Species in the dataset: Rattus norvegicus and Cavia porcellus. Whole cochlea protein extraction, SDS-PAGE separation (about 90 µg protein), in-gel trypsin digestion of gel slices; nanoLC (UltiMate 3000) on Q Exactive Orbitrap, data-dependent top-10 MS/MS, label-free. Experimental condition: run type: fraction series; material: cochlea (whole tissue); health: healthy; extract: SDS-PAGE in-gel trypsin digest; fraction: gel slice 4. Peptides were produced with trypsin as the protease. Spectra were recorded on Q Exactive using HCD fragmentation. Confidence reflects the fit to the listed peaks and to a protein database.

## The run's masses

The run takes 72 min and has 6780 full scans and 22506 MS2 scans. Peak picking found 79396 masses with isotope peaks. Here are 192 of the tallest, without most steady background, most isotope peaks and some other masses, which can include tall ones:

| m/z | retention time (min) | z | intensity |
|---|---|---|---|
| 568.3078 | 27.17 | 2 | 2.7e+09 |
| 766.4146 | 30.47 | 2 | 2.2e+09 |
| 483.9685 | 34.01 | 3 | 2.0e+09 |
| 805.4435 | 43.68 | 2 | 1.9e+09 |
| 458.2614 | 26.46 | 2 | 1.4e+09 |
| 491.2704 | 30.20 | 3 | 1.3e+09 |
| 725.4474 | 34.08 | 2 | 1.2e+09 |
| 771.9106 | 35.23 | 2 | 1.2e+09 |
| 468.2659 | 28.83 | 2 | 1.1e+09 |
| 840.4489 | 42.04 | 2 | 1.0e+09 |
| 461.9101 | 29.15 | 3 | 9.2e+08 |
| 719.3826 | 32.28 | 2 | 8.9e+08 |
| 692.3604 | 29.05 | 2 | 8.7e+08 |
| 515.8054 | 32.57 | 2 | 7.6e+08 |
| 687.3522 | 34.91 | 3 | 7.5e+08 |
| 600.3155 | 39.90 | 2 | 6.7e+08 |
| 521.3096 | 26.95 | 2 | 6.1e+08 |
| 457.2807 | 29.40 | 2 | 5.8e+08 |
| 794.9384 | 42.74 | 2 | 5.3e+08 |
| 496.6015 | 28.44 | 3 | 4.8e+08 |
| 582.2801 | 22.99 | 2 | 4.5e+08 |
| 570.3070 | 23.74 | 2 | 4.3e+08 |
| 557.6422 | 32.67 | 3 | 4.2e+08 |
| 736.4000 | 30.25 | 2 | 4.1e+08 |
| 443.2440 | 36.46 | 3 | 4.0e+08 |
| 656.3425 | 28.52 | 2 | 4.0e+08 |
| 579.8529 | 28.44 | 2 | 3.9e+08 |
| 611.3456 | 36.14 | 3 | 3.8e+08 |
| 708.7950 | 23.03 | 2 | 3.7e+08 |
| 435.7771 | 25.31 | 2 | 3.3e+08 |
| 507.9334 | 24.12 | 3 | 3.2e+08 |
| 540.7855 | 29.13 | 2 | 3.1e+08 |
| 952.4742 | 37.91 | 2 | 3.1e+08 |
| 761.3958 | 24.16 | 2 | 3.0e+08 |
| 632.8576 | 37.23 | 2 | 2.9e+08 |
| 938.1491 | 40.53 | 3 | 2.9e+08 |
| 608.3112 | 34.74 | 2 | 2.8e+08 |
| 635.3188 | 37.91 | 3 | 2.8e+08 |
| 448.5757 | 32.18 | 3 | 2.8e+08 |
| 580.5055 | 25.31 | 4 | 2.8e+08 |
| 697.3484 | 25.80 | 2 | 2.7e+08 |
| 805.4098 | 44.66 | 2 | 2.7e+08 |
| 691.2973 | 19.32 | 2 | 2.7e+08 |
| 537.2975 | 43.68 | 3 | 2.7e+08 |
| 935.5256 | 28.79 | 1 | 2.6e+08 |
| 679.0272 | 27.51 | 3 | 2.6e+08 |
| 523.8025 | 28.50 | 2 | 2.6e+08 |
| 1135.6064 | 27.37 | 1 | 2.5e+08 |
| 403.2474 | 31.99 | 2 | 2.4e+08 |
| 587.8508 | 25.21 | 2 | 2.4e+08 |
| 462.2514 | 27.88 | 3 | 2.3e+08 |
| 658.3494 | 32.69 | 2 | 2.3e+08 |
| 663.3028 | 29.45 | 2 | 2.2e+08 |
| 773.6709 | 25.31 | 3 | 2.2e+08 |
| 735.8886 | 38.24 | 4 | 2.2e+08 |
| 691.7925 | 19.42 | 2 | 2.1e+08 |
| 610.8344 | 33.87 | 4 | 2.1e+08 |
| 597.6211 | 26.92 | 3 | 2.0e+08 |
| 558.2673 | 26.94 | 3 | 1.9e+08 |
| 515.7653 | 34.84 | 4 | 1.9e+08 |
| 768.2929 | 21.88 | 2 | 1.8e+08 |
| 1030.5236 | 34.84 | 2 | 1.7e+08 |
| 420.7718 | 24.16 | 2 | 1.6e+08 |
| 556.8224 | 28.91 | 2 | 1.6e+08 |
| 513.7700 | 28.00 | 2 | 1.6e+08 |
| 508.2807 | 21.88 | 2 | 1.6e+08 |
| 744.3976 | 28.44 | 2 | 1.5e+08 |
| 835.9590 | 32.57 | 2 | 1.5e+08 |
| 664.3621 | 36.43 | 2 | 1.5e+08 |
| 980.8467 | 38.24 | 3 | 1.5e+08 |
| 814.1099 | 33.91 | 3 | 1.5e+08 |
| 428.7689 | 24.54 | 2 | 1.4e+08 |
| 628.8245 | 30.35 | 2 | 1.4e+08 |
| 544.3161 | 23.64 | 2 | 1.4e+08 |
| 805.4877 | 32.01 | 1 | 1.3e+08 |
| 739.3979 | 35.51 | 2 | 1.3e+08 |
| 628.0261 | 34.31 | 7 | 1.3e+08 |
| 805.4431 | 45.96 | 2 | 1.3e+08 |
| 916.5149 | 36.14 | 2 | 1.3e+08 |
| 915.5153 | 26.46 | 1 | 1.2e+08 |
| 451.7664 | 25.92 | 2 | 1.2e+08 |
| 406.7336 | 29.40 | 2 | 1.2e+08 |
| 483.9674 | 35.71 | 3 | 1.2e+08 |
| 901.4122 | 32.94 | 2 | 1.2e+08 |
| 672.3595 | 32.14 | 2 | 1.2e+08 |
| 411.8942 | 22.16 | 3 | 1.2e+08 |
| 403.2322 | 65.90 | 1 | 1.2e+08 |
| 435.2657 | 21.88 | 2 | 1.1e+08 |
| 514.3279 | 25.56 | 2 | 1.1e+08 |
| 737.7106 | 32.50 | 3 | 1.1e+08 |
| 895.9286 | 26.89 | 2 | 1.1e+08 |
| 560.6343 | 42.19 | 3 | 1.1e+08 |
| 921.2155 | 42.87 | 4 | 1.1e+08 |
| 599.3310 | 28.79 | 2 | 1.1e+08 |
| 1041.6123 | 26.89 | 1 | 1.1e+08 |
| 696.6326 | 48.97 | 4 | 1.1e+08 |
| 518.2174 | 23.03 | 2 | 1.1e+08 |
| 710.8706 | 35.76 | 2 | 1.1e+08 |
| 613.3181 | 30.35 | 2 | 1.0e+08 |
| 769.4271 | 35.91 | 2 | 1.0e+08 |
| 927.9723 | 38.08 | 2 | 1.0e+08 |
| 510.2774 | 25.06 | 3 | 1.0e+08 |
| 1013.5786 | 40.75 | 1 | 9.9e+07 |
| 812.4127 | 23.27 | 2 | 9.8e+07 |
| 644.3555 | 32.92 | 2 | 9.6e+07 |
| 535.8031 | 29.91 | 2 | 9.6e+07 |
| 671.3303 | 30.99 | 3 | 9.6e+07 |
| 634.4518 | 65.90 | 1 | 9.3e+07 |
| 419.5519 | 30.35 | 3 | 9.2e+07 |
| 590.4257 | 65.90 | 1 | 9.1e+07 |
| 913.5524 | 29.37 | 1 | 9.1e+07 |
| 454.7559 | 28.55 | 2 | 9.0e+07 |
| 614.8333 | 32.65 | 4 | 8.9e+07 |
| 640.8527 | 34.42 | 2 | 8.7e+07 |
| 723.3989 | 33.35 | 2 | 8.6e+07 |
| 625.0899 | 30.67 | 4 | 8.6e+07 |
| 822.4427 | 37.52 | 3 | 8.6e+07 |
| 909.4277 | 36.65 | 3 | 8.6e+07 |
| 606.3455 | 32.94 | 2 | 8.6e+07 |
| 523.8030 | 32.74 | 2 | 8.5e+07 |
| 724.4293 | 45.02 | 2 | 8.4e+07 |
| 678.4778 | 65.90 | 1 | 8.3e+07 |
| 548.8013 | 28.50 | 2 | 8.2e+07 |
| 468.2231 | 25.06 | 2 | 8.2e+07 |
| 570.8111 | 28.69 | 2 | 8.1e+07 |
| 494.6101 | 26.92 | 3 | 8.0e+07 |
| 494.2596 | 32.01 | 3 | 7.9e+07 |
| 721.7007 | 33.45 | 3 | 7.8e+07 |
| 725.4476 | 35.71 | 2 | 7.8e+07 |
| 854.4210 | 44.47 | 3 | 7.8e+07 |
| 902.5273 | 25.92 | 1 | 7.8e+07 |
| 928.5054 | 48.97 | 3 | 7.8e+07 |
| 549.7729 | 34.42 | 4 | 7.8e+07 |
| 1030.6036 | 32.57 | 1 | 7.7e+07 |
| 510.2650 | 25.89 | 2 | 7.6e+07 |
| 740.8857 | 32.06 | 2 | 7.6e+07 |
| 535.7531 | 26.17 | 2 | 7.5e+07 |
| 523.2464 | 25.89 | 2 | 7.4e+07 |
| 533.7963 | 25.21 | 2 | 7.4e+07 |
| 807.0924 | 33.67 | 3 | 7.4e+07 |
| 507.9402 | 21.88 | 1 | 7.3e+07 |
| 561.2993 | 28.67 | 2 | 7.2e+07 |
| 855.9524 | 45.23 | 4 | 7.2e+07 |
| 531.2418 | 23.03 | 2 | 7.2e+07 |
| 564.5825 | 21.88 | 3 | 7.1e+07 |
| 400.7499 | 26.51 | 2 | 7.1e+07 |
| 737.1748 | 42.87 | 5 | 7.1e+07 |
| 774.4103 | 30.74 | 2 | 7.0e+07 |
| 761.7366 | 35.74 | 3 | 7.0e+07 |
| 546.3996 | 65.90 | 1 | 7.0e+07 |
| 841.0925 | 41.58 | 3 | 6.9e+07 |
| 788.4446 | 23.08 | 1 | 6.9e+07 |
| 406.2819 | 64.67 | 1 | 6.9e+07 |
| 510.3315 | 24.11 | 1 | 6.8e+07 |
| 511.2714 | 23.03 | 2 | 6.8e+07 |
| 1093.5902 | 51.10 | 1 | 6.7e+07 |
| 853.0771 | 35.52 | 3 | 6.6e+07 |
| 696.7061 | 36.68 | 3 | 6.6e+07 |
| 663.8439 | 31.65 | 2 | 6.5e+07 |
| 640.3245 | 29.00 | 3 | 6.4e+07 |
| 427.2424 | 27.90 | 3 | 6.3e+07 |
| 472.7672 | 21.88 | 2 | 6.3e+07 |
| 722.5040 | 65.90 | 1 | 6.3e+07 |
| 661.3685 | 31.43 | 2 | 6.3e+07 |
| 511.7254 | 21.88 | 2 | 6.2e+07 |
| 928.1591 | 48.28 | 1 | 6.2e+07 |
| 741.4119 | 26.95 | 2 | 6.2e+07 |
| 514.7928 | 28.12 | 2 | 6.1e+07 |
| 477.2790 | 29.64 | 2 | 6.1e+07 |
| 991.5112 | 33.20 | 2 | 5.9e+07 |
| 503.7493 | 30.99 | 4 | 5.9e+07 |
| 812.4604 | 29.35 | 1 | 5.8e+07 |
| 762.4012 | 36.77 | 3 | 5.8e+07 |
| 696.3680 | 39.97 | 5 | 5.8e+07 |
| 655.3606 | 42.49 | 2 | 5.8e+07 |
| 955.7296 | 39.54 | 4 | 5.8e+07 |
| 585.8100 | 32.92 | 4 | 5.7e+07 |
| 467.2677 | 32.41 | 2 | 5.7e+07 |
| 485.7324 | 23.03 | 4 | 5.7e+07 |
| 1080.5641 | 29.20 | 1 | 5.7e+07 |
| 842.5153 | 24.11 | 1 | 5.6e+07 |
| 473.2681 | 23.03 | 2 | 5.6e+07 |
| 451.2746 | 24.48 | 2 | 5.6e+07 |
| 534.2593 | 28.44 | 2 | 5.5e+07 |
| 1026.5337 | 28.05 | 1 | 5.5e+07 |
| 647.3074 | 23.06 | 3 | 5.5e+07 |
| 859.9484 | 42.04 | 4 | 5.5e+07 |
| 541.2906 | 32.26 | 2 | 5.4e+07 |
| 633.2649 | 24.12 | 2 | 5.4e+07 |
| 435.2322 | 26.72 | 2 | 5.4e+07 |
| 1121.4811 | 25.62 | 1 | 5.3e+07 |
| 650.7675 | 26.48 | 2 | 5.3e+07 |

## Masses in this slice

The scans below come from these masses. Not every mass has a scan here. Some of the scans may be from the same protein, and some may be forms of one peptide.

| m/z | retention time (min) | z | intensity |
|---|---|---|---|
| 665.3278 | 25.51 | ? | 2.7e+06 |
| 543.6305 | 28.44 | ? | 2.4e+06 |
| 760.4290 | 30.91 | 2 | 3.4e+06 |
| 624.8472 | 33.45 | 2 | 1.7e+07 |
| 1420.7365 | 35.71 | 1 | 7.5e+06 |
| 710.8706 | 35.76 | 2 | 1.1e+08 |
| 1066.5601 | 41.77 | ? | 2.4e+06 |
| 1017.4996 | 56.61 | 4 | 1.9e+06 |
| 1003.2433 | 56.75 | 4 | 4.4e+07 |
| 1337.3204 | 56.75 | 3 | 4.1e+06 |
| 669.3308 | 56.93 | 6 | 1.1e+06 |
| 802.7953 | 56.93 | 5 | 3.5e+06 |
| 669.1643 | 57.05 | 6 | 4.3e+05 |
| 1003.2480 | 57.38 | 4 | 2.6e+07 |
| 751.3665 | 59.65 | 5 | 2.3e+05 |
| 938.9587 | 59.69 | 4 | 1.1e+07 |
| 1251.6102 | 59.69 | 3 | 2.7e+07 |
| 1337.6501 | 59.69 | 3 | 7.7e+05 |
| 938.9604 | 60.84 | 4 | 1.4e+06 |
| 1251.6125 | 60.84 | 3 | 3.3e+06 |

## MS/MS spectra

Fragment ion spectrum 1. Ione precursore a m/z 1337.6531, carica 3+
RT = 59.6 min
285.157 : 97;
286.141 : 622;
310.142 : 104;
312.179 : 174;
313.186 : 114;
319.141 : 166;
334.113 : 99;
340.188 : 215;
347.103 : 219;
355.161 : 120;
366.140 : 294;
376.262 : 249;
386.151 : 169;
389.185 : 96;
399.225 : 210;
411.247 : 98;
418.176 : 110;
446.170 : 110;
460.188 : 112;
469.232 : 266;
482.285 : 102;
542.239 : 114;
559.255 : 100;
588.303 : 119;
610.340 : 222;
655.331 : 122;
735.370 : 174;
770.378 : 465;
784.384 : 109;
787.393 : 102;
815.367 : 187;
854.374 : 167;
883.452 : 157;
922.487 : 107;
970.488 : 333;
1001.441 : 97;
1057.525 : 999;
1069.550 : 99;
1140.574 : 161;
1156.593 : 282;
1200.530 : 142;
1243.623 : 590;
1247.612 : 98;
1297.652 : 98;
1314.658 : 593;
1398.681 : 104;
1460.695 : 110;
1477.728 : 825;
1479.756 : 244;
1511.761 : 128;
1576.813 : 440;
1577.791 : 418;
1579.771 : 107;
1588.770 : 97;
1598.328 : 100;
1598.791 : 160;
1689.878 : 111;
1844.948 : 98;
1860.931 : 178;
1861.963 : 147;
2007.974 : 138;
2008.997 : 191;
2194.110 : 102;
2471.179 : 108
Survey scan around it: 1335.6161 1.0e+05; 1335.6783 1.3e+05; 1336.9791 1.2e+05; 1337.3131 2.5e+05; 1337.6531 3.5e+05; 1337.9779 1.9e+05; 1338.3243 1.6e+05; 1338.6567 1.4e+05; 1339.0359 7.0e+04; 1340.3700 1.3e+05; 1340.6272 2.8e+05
Best hit: EKADVLC(+57.02)PAGC(+57.02)PLEEFSVFGNIVYASVSSIC(+57.02)GAAVHR picked at isotope +1 - about even; else EKADVLC(+57.02)PAGC(+57.02)PLEEFSVFGN(+0.98)IVYASVSSIC(+57.02)GAAVHR - less likely
Source protein: Cochlin (COCH, P84552), if the peptide is right
Interpreted peaks (first sequence):
312.179: y2
411.247: y3
482.285: y4
610.340: y6
770.378: y7
883.452: y8
970.488: y9
1057.525: y10
1156.593: y11
1243.623: y12
1314.658: y13
1477.728: y14
1576.813: y15
1689.878: y16
1860.931: y18
2194.110: y21
1297.652: y13-NH3
1460.695: y14-NH3
1588.770: y30-H2O(2+)
285.157: int GNI
286.141: int ADV
319.141: int FGN
340.188: int PLE
386.151: int C(+57.02)PAG
399.225: int ADVL
418.176: int SIC(+57.02)G
469.232: int PLEE

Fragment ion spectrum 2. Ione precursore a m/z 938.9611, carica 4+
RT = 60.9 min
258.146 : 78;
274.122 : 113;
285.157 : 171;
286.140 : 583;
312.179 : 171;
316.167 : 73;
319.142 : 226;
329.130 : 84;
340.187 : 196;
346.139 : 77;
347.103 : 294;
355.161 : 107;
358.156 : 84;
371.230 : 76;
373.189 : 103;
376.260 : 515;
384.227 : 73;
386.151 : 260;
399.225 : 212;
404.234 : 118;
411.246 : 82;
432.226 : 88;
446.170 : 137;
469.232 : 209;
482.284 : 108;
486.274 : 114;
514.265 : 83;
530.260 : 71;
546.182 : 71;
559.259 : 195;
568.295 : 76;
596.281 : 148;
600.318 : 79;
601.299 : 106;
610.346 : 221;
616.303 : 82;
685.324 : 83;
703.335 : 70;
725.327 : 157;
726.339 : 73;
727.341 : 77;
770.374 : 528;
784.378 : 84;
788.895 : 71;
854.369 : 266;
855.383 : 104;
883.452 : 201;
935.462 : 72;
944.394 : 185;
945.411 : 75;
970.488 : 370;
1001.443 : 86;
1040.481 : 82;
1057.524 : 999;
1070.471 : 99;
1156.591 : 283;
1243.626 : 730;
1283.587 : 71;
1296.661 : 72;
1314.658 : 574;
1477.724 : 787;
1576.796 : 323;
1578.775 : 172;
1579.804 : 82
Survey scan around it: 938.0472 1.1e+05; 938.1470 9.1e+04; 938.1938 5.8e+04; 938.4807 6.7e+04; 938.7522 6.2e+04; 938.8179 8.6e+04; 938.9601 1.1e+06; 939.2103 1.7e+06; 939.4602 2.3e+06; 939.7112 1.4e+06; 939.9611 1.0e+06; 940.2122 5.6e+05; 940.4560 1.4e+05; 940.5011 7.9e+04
Best hit: ADVLC(+57.02)PAGC(+57.02)PLEEFSVFGNIVYASVSSIC(+57.02)GAAVHR - almost certain
Source protein: Cochlin (COCH, P84552)
Interpreted peaks:
312.179: y2
411.246: y3
482.284: y4
610.346: y6
770.374: y7
883.452: y8
970.488: y9
1057.524: y10
1156.591: y11
1243.626: y12
1314.658: y13
1477.724: y14
1576.796: y15
788.895: y15(2+)
286.140: b3
399.225: b4
559.259: b5
727.341: b7
784.378: b8
944.394: b9
1283.587: b12
1296.661: y13-H2O
258.146: a3
371.230: a4
274.122: int LC(+57.02)
285.157: int GNI
319.142: int FGN
329.130: int C(+57.02)PA
340.187: int PLE
373.189: int VLC(+57.02)
384.227: int GNIV
386.151: int C(+57.02)PAG
432.226: int FGNI
469.232: int PLEE
616.303: int PLEEF
703.335: int PLEEFS

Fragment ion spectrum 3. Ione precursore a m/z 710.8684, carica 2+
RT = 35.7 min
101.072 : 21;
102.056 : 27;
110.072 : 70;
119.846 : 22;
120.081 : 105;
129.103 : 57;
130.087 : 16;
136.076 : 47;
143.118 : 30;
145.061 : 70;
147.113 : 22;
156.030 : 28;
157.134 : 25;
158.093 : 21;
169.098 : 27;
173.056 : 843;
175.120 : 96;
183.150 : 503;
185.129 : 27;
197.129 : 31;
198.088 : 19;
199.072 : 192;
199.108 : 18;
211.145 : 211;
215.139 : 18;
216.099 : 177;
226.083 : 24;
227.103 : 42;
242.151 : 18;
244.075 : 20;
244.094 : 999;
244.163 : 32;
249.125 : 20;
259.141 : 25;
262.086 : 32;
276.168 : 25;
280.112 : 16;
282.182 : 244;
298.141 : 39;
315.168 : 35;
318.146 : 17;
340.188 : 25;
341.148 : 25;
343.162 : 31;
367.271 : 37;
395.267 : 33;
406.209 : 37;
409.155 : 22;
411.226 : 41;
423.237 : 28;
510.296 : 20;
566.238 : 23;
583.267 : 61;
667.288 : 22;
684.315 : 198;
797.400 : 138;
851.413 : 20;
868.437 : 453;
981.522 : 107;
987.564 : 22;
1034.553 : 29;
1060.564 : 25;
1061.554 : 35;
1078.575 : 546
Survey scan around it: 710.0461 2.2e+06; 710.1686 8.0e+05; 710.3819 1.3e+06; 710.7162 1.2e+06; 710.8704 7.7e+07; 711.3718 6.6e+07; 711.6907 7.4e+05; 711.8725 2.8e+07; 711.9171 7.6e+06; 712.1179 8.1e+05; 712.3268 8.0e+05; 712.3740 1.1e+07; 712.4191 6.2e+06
Best hit: DGAVPIAITC(+57.02)FTR - almost certain
Source protein: Cochlin (COCH, P84552)
Interpreted peaks:
175.120: y1
276.168: y2
423.237: y3
583.267: y4
684.315: y5
797.400: y6
868.437: y7
981.522: y8
1078.575: y9
173.056: b2
244.094: b3
343.162: b4
158.093: y1-NH3
259.141: y2-NH3
406.209: y3-NH3
566.238: y4-NH3
667.288: y5-NH3
851.413: y7-NH3
1060.564: y9-H2O
1061.554: y9-NH3
226.083: b3-H2O
145.061: a2
216.099: a3
315.168: a4
157.134: int IA-CO
183.150: int PI-CO
185.129: int IA
197.129: int VP
211.145: int PI
215.139: int IT
244.075: int TC(+57.02)-H2O
249.125: int FT
262.086: int TC(+57.02)
282.182: int PIA
395.267: int PIAI
409.155: int TC(+57.02)F
120.081: Imm-F

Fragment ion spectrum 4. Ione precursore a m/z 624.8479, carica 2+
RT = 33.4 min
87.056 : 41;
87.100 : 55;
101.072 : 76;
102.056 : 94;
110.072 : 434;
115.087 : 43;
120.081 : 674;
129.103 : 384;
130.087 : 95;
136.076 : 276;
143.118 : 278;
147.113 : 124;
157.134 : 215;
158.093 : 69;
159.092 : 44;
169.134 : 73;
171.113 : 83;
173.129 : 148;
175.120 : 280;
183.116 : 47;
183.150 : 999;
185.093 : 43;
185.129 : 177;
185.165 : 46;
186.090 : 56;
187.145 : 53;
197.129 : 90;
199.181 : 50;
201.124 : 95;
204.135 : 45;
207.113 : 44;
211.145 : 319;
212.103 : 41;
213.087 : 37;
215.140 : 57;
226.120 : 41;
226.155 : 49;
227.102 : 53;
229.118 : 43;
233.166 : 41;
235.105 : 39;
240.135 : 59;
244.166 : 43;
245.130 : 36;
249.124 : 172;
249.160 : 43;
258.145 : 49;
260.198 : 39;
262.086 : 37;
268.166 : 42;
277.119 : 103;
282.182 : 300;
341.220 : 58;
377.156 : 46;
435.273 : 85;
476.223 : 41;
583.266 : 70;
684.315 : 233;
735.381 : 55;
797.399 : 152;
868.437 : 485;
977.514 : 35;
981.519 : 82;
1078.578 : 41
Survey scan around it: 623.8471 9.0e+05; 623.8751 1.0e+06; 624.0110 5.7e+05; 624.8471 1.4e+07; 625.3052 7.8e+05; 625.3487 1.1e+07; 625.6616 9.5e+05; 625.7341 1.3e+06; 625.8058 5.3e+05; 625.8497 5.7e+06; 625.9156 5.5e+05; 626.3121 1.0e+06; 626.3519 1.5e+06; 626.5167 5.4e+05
Relative to scan 3, this peptide measures about 172.04 Da lighter. The peaks in common include scan 3's y1, y4, y5, y6, y7, y8 and y9.
Best hit: AVPIAITC(+57.02)FTR - almost certain
Source protein: Cochlin (COCH, P84552)
Interpreted peaks:
175.120: y1
583.266: y4
684.315: y5
797.399: y6
868.437: y7
981.519: y8
1078.578: y9
171.113: b2
268.166: b3
158.093: y1-NH3
143.118: a2
282.182: int PIA
120.081: Imm-F

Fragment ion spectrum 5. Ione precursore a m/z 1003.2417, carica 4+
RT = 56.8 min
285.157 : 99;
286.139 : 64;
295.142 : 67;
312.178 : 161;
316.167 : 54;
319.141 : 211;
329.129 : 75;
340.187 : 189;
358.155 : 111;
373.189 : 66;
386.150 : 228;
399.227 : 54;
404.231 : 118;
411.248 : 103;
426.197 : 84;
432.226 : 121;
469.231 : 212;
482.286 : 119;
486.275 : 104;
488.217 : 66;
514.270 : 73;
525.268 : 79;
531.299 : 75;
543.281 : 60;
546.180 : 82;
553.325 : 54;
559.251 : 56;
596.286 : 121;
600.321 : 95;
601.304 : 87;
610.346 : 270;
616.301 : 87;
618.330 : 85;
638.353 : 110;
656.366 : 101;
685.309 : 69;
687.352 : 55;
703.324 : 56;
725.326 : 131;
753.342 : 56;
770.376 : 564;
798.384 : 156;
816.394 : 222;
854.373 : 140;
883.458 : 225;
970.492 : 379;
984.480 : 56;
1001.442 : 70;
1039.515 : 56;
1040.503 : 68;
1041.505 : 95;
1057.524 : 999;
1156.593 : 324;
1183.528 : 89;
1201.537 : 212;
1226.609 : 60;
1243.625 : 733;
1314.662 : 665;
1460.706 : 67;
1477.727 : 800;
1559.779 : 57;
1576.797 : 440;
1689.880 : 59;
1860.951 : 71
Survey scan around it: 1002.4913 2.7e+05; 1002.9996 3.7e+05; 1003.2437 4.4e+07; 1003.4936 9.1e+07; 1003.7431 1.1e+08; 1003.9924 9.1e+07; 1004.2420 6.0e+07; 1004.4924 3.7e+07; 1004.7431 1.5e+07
Relative to scan 2, this peptide measures about 257.12 Da heavier. Shared peaks include scan 2's y8, y9, y10, y11, y12, y13, y14 and y15. Shifted by that mass: scan 2's b5 to 816.394 (b7 here), b7 to 984.480 (b9 here), b8 to 1041.505 (b10 here), b9 to 1201.537 (b11 here).
Best hit: EKADVLC(+57.02)PAGC(+57.02)PLEEFSVFGNIVYASVSSIC(+57.02)GAAVHR - almost certain
Source protein: Cochlin (COCH, P84552)
Interpreted peaks:
312.178: y2
411.248: y3
482.286: y4
553.325: y5
610.346: y6
770.376: y7
883.458: y8
970.492: y9
1057.524: y10
1156.593: y11
1243.625: y12
1314.662: y13
1477.727: y14
1576.797: y15
1689.880: y16
1860.951: y18
543.281: b5
656.366: b6
816.394: b7
984.480: b9
1041.505: b10
1201.537: b11
753.342: y7-NH3
1039.515: y10-H2O
1040.503: y10-NH3
1226.609: y12-NH3
1460.706: y14-NH3
1559.779: y15-NH3
426.197: b4-H2O
525.268: b5-H2O
638.353: b6-H2O
798.384: b7-H2O
1183.528: b11-H2O
285.157: int GNI
286.139: int ADV
319.141: int FGN
329.129: int C(+57.02)PA
340.187: int PLE
373.189: int VLC(+57.02)
386.150: int C(+57.02)PAG
399.227: int ADVL
432.226: int FGNI
469.231: int PLEE
488.217: int DVLC(+57.02)
596.286: int PAGC(+57.02)PL
616.301: int PLEEF

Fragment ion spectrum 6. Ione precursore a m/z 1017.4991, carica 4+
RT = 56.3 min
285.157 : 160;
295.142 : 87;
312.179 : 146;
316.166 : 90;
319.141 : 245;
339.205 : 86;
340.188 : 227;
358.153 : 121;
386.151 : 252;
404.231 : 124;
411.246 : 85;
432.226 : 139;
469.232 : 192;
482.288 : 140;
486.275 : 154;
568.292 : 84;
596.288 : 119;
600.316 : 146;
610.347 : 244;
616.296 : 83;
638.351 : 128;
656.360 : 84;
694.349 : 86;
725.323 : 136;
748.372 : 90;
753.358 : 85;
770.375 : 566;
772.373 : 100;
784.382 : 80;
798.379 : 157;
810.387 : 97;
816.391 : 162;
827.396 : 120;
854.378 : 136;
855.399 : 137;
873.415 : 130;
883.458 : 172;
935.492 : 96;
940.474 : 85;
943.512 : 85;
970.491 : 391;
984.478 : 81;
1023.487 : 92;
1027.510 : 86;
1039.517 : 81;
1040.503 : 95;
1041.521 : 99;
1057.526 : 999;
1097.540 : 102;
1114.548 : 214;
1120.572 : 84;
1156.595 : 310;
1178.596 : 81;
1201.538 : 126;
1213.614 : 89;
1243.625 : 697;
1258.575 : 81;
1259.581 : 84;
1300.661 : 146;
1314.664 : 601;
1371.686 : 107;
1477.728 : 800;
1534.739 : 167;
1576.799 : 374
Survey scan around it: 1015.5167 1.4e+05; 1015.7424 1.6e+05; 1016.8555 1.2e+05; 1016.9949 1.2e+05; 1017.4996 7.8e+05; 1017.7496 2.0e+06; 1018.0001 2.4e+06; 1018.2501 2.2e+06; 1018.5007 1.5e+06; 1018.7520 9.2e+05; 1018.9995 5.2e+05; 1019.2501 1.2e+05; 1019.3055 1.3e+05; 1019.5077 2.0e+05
Best hit: no confident match

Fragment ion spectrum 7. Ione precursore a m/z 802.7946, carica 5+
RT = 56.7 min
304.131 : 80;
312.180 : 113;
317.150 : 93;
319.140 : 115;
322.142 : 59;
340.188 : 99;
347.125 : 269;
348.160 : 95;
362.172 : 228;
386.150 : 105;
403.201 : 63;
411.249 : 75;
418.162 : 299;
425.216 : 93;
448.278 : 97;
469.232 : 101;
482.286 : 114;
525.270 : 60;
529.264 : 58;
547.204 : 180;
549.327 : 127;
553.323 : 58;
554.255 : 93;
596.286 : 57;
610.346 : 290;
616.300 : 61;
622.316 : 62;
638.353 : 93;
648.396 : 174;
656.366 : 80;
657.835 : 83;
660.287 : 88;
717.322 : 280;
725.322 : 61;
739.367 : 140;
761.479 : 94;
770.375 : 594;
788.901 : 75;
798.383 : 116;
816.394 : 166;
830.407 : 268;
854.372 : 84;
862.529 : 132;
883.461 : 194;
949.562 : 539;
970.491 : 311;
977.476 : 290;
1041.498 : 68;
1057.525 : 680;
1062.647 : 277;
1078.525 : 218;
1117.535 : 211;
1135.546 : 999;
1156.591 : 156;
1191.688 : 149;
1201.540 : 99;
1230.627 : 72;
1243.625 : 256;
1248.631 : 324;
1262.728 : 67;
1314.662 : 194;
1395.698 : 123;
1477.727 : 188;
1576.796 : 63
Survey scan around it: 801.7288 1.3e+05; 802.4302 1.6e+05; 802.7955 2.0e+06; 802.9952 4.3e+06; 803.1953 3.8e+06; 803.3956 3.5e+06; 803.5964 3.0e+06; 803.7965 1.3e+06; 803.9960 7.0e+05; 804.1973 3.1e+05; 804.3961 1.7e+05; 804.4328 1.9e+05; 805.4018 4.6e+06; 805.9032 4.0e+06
Same neutral mass as scan 5, in a different charge state and at about the same time. Shared peaks include scan 5's y8, y9, y10, y11, y12, y13, y14 and y15.
Best hit: EKADVLC(+57.02)PAGC(+57.02)PLEEFSVFGNIVYASVSSIC(+57.02)GAAVHR - almost certain
Source protein: Cochlin (COCH, P84552)
Interpreted peaks:
312.180: y2
411.249: y3
482.286: y4
553.323: y5
610.346: y6
770.375: y7
883.461: y8
970.491: y9
1057.525: y10
529.264: y10(2+)
1156.591: y11
1243.625: y12
622.316: y12(2+)
1314.662: y13
657.835: y13(2+)
1477.727: y14
739.367: y14(2+)
1576.796: y15
788.901: y15(2+)
656.366: b6
816.394: b7
1041.498: b10
1201.540: b11
525.270: b5-H2O
638.353: b6-H2O
798.383: b7-H2O
304.131: int YAS-H2O
319.140: int FGN
322.142: int YAS
340.188: int PLE
386.150: int C(+57.02)PAG
469.232: int PLEE
596.286: int PAGC(+57.02)PL
616.300: int PLEEF

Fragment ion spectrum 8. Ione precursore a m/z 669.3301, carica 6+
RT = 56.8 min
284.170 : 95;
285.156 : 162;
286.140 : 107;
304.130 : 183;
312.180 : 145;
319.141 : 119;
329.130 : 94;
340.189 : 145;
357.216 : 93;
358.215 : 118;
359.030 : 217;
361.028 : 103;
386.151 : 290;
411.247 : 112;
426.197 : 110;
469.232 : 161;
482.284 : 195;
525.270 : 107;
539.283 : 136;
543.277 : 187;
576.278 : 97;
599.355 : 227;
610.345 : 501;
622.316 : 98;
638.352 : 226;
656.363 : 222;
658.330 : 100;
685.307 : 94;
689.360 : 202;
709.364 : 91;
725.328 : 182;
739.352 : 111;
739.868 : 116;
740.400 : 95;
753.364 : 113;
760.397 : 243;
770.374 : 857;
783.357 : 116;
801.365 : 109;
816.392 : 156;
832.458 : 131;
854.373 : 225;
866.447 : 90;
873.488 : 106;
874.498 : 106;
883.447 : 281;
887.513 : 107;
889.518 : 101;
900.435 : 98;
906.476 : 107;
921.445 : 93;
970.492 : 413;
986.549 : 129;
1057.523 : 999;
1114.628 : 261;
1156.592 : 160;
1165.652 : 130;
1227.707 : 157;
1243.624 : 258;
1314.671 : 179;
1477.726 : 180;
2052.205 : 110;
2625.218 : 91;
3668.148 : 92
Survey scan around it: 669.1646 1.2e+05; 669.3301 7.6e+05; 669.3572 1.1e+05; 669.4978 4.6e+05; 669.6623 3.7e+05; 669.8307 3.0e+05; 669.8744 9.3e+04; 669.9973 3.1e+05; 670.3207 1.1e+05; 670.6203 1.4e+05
Best hit: EKADVLC(+57.02)PAGC(+57.02)PLEEFSVFGNIVYASVSSIC(+57.02)GAAVHR picked at isotope +1 - about even; else EKADVLC(+57.02)PAGC(+57.02)PLEEFSVFGN(+0.98)IVYASVSSIC(+57.02)GAAVHR - about even
Source protein: Cochlin (COCH, P84552)
Interpreted peaks (first sequence):
312.180: y2
411.247: y3
482.284: y4
610.345: y6
770.374: y7
970.492: y9
1057.523: y10
1156.592: y11
1243.624: y12
622.316: y12(2+)
1314.671: y13
1477.726: y14
543.277: b5
656.363: b6
816.392: b7
426.197: b4-H2O
525.270: b5-H2O
638.352: b6-H2O
285.156: int GNI
286.140: int ADV
319.141: int FGN
329.130: int C(+57.02)PA
340.189: int PLE
386.151: int C(+57.02)PAG
469.232: int PLEE

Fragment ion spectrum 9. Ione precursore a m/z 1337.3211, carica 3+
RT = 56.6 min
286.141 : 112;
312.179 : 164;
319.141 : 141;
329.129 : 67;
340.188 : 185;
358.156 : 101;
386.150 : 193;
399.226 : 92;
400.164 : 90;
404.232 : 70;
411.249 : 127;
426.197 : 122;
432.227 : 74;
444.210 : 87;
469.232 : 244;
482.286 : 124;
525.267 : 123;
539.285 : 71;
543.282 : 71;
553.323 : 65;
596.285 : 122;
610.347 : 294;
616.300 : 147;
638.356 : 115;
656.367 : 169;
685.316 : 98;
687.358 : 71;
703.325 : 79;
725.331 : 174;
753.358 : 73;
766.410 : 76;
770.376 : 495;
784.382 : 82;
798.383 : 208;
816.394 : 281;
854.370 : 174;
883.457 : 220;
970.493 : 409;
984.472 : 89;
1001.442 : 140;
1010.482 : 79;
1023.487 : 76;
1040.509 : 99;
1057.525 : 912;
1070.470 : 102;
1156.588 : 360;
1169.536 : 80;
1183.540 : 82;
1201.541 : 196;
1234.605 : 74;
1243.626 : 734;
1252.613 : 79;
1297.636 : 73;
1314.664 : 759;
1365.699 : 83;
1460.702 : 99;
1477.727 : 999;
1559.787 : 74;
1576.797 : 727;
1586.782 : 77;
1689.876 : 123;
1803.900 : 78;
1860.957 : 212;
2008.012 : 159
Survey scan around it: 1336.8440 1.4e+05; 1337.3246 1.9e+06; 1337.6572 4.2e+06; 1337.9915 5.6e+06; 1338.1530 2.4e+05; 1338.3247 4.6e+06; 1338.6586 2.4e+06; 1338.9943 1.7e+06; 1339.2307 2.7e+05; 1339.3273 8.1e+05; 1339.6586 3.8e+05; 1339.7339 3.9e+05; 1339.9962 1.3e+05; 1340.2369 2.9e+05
Same neutral mass as scan 5, at another charge and at about the same time. Recurring here: scan 5's y10, y11, y12, y13, y14, y15, y16 and y18.
Best hit: EKADVLC(+57.02)PAGC(+57.02)PLEEFSVFGNIVYASVSSIC(+57.02)GAAVHR - almost certain
Source protein: Cochlin (COCH, P84552)
Interpreted peaks:
312.179: y2
411.249: y3
482.286: y4
553.323: y5
610.347: y6
770.376: y7
883.457: y8
970.493: y9
1057.525: y10
1156.588: y11
1243.626: y12
1314.664: y13
1477.727: y14
1576.797: y15
1689.876: y16
1860.957: y18
2008.012: y19
444.210: b4
543.282: b5
656.367: b6
816.394: b7
1201.541: b11
753.358: y7-NH3
1040.509: y10-NH3
1297.636: y13-NH3
1460.702: y14-NH3
426.197: b4-H2O
525.267: b5-H2O
638.356: b6-H2O
798.383: b7-H2O
1023.487: b10-H2O
1183.540: b11-H2O
286.141: int ADV
319.141: int FGN
329.129: int C(+57.02)PA
340.188: int PLE
386.150: int C(+57.02)PAG
399.226: int ADVL
432.227: int FGNI
469.232: int PLEE
596.285: int PAGC(+57.02)PL
616.300: int PLEEF

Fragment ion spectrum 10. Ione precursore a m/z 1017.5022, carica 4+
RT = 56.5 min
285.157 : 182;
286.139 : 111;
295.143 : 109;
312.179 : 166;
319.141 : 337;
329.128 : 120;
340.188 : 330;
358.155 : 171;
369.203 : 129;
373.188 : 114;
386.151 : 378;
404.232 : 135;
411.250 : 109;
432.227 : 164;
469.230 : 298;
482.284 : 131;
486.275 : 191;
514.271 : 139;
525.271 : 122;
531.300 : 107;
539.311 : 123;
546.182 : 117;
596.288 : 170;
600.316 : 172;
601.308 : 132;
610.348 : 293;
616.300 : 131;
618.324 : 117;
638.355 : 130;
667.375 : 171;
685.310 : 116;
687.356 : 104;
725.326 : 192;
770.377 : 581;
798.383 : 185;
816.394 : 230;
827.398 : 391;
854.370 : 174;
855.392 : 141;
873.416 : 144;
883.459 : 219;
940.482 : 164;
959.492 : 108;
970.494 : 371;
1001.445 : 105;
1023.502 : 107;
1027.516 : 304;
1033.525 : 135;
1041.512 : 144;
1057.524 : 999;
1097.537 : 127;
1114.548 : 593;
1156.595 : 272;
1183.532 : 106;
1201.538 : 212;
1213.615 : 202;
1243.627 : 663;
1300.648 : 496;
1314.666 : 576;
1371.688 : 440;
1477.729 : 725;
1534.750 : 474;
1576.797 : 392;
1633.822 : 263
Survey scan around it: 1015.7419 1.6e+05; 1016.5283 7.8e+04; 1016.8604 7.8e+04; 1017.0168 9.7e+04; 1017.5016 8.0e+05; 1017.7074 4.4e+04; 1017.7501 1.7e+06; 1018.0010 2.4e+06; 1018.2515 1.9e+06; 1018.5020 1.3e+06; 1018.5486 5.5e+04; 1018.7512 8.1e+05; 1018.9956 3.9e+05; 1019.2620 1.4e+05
Best hit: unknown

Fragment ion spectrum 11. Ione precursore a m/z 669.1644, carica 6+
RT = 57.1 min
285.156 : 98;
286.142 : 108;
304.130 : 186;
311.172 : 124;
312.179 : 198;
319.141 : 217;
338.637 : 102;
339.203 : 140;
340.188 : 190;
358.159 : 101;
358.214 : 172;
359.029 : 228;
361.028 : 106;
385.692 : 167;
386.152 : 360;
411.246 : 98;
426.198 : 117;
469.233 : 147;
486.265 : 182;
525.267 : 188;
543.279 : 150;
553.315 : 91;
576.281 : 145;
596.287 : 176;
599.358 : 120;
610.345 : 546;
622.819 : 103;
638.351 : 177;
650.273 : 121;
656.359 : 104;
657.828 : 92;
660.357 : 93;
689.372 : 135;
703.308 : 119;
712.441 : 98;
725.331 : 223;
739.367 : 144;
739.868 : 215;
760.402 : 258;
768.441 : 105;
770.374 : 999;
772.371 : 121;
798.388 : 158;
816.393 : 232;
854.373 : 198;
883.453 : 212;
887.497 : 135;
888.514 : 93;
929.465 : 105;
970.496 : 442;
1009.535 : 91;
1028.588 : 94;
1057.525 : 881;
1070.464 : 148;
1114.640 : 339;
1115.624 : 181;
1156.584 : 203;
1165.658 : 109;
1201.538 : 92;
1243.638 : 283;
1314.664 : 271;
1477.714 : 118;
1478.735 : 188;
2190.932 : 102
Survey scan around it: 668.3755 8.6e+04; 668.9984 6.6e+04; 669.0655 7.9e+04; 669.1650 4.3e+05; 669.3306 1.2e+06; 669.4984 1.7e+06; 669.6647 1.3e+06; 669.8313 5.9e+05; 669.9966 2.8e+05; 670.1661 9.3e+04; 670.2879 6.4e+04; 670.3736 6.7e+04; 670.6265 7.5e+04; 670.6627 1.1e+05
The same neutral mass as scan 9, at another charge and at about the same time. The peaks in common include scan 9's y7, y8, y9, y10, y11, y12, y13 and y14.
Best hit: EKADVLC(+57.02)PAGC(+57.02)PLEEFSVFGNIVYASVSSIC(+57.02)GAAVHR - highly likely
Source protein: Cochlin (COCH, P84552)
Interpreted peaks:
312.179: y2
411.246: y3
553.315: y5
610.345: y6
770.374: y7
385.692: y7(2+)
883.453: y8
970.496: y9
1057.525: y10
1156.584: y11
1243.638: y12
1314.664: y13
657.828: y13(2+)
1477.714: y14
739.367: y14(2+)
543.279: b5
656.359: b6
816.393: b7
1201.538: b11
311.172: b3-H2O
426.198: b4-H2O
525.267: b5-H2O
638.351: b6-H2O
798.388: b7-H2O
285.156: int GNI
286.142: int ADV
319.141: int FGN
340.188: int PLE
386.152: int C(+57.02)PAG
469.233: int PLEE
596.287: int PAGC(+57.02)PL
739.868: y14(2+) M+1

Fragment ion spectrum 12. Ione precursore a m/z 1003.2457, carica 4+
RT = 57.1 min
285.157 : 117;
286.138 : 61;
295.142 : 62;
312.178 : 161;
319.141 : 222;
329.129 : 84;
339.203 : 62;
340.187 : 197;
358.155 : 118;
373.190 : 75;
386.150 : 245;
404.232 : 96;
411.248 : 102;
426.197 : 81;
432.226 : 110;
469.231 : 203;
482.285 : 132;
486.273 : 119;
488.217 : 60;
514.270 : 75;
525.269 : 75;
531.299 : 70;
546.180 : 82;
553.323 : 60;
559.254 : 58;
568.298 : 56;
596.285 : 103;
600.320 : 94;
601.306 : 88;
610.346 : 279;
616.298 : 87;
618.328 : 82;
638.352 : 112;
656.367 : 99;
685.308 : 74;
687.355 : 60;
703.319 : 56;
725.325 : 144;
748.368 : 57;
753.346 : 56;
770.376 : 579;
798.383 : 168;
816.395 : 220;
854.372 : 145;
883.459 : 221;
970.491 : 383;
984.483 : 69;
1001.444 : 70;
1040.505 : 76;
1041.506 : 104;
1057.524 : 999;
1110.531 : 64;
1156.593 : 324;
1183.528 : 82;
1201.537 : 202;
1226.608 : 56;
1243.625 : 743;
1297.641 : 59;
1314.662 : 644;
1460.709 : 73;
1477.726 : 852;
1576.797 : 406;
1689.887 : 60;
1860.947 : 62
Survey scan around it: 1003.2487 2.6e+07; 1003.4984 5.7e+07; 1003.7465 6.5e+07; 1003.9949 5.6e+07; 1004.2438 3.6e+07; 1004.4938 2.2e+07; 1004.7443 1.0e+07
Same neutral mass as scan 11, in a different charge state and at about the same time. Shared peaks include that scan's y7, y8, y9, y10, y11, y12, y13 and y14.
Best hit: EKADVLC(+57.02)PAGC(+57.02)PLEEFSVFGNIVYASVSSIC(+57.02)GAAVHR - almost certain
Source protein: Cochlin (COCH, P84552)
Interpreted peaks:
312.178: y2
411.248: y3
482.285: y4
553.323: y5
610.346: y6
770.376: y7
883.459: y8
970.491: y9
1057.524: y10
1156.593: y11
1243.625: y12
1314.662: y13
1477.726: y14
1576.797: y15
1689.887: y16
1860.947: y18
656.367: b6
816.395: b7
984.483: b9
1041.506: b10
1201.537: b11
753.346: y7-NH3
1040.505: y10-NH3
1226.608: y12-NH3
1297.641: y13-NH3
1460.709: y14-NH3
426.197: b4-H2O
525.269: b5-H2O
638.352: b6-H2O
798.383: b7-H2O
1183.528: b11-H2O
285.157: int GNI
286.138: int ADV
319.141: int FGN
329.129: int C(+57.02)PA
340.187: int PLE
373.190: int VLC(+57.02)
386.150: int C(+57.02)PAG
432.226: int FGNI
469.231: int PLEE
488.217: int DVLC(+57.02)
596.285: int PAGC(+57.02)PL
616.298: int PLEEF

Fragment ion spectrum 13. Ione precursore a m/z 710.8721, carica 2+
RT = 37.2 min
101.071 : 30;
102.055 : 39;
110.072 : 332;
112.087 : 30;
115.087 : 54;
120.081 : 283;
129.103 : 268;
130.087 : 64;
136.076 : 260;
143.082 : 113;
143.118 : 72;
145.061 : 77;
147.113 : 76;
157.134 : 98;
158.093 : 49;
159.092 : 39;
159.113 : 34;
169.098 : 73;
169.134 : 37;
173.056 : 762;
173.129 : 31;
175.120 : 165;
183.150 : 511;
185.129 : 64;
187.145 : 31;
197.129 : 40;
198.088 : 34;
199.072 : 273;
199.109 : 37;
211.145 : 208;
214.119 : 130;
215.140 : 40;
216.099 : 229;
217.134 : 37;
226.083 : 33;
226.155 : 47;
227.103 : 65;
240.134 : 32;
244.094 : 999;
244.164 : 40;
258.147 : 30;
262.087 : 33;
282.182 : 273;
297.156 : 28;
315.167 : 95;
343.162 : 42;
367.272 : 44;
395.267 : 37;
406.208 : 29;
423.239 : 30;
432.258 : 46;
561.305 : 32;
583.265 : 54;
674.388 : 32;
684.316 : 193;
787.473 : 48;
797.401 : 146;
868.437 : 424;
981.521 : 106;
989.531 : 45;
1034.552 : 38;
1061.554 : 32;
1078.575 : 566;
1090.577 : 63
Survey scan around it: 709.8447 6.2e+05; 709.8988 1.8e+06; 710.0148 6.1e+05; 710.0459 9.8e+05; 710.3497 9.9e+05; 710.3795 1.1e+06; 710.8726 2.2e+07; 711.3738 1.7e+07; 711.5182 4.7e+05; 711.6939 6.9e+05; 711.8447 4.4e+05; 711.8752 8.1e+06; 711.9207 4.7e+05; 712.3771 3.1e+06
Same precursor as scan 3, but 2 min later. The peaks in common include scan 3's y1, y3, y4, y5, y6, y7, y8 and y9.
Best hit: DGAVPIAITC(+57.02)FTR - almost certain
Source protein: Cochlin (COCH, P84552)
Interpreted peaks:
175.120: y1
423.239: y3
583.265: y4
684.316: y5
797.401: y6
868.437: y7
981.521: y8
1078.575: y9
173.056: b2
244.094: b3
343.162: b4
158.093: y1-NH3
406.208: y3-NH3
1061.554: y9-NH3
226.083: b3-H2O
145.061: a2
216.099: a3
315.167: a4
157.134: int IA-CO
169.134: int VP-CO
183.150: int PI-CO
185.129: int IA
187.145: int IT-CO
197.129: int VP
211.145: int PI
215.140: int IT
262.087: int TC(+57.02)
282.182: int PIA
395.267: int PIAI
112.087: Imm-R-NH3
120.081: Imm-F

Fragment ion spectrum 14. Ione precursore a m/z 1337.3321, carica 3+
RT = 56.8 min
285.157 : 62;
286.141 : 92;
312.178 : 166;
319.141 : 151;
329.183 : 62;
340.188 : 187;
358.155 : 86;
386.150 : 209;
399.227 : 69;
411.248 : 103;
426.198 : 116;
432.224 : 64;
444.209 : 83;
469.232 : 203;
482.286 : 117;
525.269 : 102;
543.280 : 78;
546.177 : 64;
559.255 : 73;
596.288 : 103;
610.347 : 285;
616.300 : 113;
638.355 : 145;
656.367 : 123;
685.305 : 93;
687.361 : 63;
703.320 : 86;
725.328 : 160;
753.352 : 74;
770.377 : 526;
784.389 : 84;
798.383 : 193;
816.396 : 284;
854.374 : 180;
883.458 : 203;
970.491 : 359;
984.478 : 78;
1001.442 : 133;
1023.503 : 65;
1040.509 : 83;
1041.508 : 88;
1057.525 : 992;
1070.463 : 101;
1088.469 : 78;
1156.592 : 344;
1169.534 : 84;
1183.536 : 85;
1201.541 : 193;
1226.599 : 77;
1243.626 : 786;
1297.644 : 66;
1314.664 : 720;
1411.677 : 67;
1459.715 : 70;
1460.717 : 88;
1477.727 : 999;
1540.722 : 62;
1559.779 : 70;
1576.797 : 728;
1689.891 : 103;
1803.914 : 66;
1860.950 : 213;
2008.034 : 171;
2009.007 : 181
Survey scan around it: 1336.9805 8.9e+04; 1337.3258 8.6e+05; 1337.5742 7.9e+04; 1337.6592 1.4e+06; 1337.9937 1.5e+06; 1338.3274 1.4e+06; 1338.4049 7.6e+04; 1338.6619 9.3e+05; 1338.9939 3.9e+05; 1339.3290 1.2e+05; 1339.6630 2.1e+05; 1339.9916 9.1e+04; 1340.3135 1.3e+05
Same neutral mass as scan 12, in a different charge state and at about the same time. Recurring here: scan 12's y10, y11, y12, y13, y14, y15, y16 and y18.
Best hit: EKADVLC(+57.02)PAGC(+57.02)PLEEFSVFGNIVYASVSSIC(+57.02)GAAVHR - highly likely
Source protein: Cochlin (COCH, P84552)
Interpreted peaks:
312.178: y2
411.248: y3
482.286: y4
610.347: y6
770.377: y7
883.458: y8
970.491: y9
1057.525: y10
1156.592: y11
1243.626: y12
1314.664: y13
1477.727: y14
1576.797: y15
1689.891: y16
1803.914: y17
1860.950: y18
2008.034: y19
329.183: b3
444.209: b4
543.280: b5
656.367: b6
816.396: b7
984.478: b9
1041.508: b10
1201.541: b11
1411.677: b13
1540.722: b14
753.352: y7-NH3
1226.599: y12-NH3
1297.644: y13-NH3
1459.715: y14-H2O
1559.779: y15-NH3
426.198: b4-H2O
525.269: b5-H2O
638.355: b6-H2O
798.383: b7-H2O
1023.503: b10-H2O
1183.536: b11-H2O
285.157: int GNI
286.141: int ADV
319.141: int FGN
340.188: int PLE
386.150: int C(+57.02)PAG
399.227: int ADVL
432.224: int FGNI
469.232: int PLEE
596.288: int PAGC(+57.02)PL
616.300: int PLEEF
1460.717: y14-H2O M+1

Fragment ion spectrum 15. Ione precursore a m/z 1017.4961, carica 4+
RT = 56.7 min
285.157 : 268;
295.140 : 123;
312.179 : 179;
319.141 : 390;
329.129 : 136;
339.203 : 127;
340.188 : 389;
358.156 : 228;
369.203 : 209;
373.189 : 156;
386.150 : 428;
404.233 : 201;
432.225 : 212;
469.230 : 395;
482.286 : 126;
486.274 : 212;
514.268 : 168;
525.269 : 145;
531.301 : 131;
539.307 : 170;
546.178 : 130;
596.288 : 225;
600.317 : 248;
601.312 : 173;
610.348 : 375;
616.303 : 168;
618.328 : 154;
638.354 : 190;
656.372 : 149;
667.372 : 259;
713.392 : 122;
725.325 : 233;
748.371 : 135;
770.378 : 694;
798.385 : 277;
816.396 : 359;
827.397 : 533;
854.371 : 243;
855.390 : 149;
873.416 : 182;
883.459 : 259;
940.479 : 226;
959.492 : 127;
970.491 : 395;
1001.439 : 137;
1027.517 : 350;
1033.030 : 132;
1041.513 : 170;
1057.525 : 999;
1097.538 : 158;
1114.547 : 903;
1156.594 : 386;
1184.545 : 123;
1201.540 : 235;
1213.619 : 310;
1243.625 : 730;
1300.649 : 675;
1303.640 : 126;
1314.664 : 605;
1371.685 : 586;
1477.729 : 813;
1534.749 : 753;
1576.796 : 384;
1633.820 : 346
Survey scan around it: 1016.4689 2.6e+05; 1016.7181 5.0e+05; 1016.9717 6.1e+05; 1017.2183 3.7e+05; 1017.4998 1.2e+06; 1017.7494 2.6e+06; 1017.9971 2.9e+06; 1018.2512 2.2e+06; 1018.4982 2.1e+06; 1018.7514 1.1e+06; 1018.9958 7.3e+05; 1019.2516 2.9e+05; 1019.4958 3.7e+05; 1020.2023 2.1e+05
Relative to scan 14, the neutral mass is about 56.98 Da heavier. Shared peaks include that scan's b6, b7, b10 and b11.
Best hit: EKADVLC(+57.02)PAGC(+57.02)PLEEFSVFGNIVYASVSSIC(+57.02)GAAVH(+57.02)R - about even
Source protein: Cochlin (COCH, P84552), if the peptide is right
Interpreted peaks:
369.203: y2
539.307: y4
610.348: y5
667.372: y6
827.397: y7
940.479: y8
1027.517: y9
514.268: y9(2+)
1114.547: y10
1213.619: y11
1300.649: y12
1371.685: y13
1534.749: y14
1633.820: y15
959.492: y18(2+)
1033.030: y19(2+)
656.372: b6
816.396: b7
1041.513: b10
1201.540: b11
1097.538: y10-NH3
525.269: b5-H2O
638.354: b6-H2O
798.385: b7-H2O
285.157: int GNI
319.141: int FGN
329.129: int C(+57.02)PA
340.188: int PLE
386.150: int C(+57.02)PAG
432.225: int FGNI
469.230: int PLEE
596.288: int PAGC(+57.02)PL
616.303: int PLEEF

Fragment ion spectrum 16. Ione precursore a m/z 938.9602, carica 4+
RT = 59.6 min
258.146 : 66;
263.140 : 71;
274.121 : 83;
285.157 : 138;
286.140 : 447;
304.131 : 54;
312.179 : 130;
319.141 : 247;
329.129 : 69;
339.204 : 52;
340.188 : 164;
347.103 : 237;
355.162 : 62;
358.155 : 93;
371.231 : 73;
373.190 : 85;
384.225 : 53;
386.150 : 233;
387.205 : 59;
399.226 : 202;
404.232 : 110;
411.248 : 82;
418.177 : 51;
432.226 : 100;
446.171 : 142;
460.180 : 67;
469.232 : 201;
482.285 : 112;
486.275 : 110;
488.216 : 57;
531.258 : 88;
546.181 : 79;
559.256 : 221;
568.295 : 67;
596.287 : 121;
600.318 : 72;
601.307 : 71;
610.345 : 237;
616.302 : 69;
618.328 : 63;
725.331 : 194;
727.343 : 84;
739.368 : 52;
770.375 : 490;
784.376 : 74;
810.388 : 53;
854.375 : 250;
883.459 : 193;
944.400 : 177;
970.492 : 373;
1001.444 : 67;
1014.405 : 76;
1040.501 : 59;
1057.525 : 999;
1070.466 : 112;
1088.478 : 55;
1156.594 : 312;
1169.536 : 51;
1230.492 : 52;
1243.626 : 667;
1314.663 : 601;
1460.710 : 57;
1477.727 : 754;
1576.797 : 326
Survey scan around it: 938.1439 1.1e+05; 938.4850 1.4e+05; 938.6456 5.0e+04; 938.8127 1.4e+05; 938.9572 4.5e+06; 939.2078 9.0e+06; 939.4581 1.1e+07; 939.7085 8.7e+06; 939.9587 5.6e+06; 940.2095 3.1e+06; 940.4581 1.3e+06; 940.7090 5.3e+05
Same precursor as scan 2. The peaks in common include that scan's y8, y9, y10, y11, y12, y13, y14 and y15.
Best hit: ADVLC(+57.02)PAGC(+57.02)PLEEFSVFGNIVYASVSSIC(+57.02)GAAVHR - almost certain
Source protein: Cochlin (COCH, P84552)
Interpreted peaks:
312.179: y2
411.248: y3
482.285: y4
610.345: y6
770.375: y7
883.459: y8
970.492: y9
1057.525: y10
1156.594: y11
1243.626: y12
1314.663: y13
1477.727: y14
739.368: y14(2+)
1576.797: y15
286.140: b3
399.226: b4
559.256: b5
727.343: b7
784.376: b8
944.400: b9
1040.501: y10-NH3
1460.710: y14-NH3
258.146: a3
371.231: a4
531.258: a5
263.140: int VY
274.121: int LC(+57.02)
285.157: int GNI
319.141: int FGN
329.129: int C(+57.02)PA
340.188: int PLE
373.190: int VLC(+57.02)
384.225: int GNIV
386.150: int C(+57.02)PAG
418.177: int SIC(+57.02)G
432.226: int FGNI
469.232: int PLEE
488.216: int DVLC(+57.02)
596.287: int PAGC(+57.02)PL
616.302: int PLEEF

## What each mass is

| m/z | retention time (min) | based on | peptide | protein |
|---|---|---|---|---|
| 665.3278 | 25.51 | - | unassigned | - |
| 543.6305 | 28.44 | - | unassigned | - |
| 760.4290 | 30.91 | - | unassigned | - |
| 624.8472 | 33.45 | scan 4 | AVPIAITC(+57.02)FTR | COCH |
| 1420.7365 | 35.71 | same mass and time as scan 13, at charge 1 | DGAVPIAITC(+57.02)FTR | COCH |
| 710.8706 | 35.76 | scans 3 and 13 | DGAVPIAITC(+57.02)FTR | COCH |
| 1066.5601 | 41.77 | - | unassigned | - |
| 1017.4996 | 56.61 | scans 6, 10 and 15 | EKADVLC(+57.02)PAGC(+57.02)PLEEFSVFGNIVYASVSSIC(+57.02)GAAVH(+57.02)R (uncertain) | COCH, if the peptide is right |
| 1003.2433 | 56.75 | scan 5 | EKADVLC(+57.02)PAGC(+57.02)PLEEFSVFGNIVYASVSSIC(+57.02)GAAVHR | COCH |
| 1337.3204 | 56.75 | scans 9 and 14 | EKADVLC(+57.02)PAGC(+57.02)PLEEFSVFGNIVYASVSSIC(+57.02)GAAVHR | COCH |
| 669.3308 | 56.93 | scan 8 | EKADVLC(+57.02)PAGC(+57.02)PLEEFSVFGNIVYASVSSIC(+57.02)GAAVHR picked at isotope +1 (uncertain) | COCH |
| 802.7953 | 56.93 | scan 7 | EKADVLC(+57.02)PAGC(+57.02)PLEEFSVFGNIVYASVSSIC(+57.02)GAAVHR | COCH |
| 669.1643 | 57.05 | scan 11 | EKADVLC(+57.02)PAGC(+57.02)PLEEFSVFGNIVYASVSSIC(+57.02)GAAVHR | COCH |
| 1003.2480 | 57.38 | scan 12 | EKADVLC(+57.02)PAGC(+57.02)PLEEFSVFGNIVYASVSSIC(+57.02)GAAVHR | COCH |
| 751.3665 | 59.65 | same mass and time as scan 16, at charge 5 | ADVLC(+57.02)PAGC(+57.02)PLEEFSVFGNIVYASVSSIC(+57.02)GAAVHR | COCH |
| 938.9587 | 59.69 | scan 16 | ADVLC(+57.02)PAGC(+57.02)PLEEFSVFGNIVYASVSSIC(+57.02)GAAVHR | COCH |
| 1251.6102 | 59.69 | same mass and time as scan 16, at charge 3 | ADVLC(+57.02)PAGC(+57.02)PLEEFSVFGNIVYASVSSIC(+57.02)GAAVHR | COCH |
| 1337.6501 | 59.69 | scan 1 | EKADVLC(+57.02)PAGC(+57.02)PLEEFSVFGNIVYASVSSIC(+57.02)GAAVHR picked at isotope +1 (uncertain) | COCH, if the peptide is right |
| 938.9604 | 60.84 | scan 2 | ADVLC(+57.02)PAGC(+57.02)PLEEFSVFGNIVYASVSSIC(+57.02)GAAVHR | COCH |
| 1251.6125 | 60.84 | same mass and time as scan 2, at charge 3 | ADVLC(+57.02)PAGC(+57.02)PLEEFSVFGNIVYASVSSIC(+57.02)GAAVHR | COCH |

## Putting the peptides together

- Scans 2, 3, 4, 5, 7, 8, 9, 11, 12, 13, 14 and 16: 4 peptides of Cochlin (COCH, P84552). These scans cover residues 25-37 and 44-80 of its 550 residues. Scans 1 and 15 may belong here too.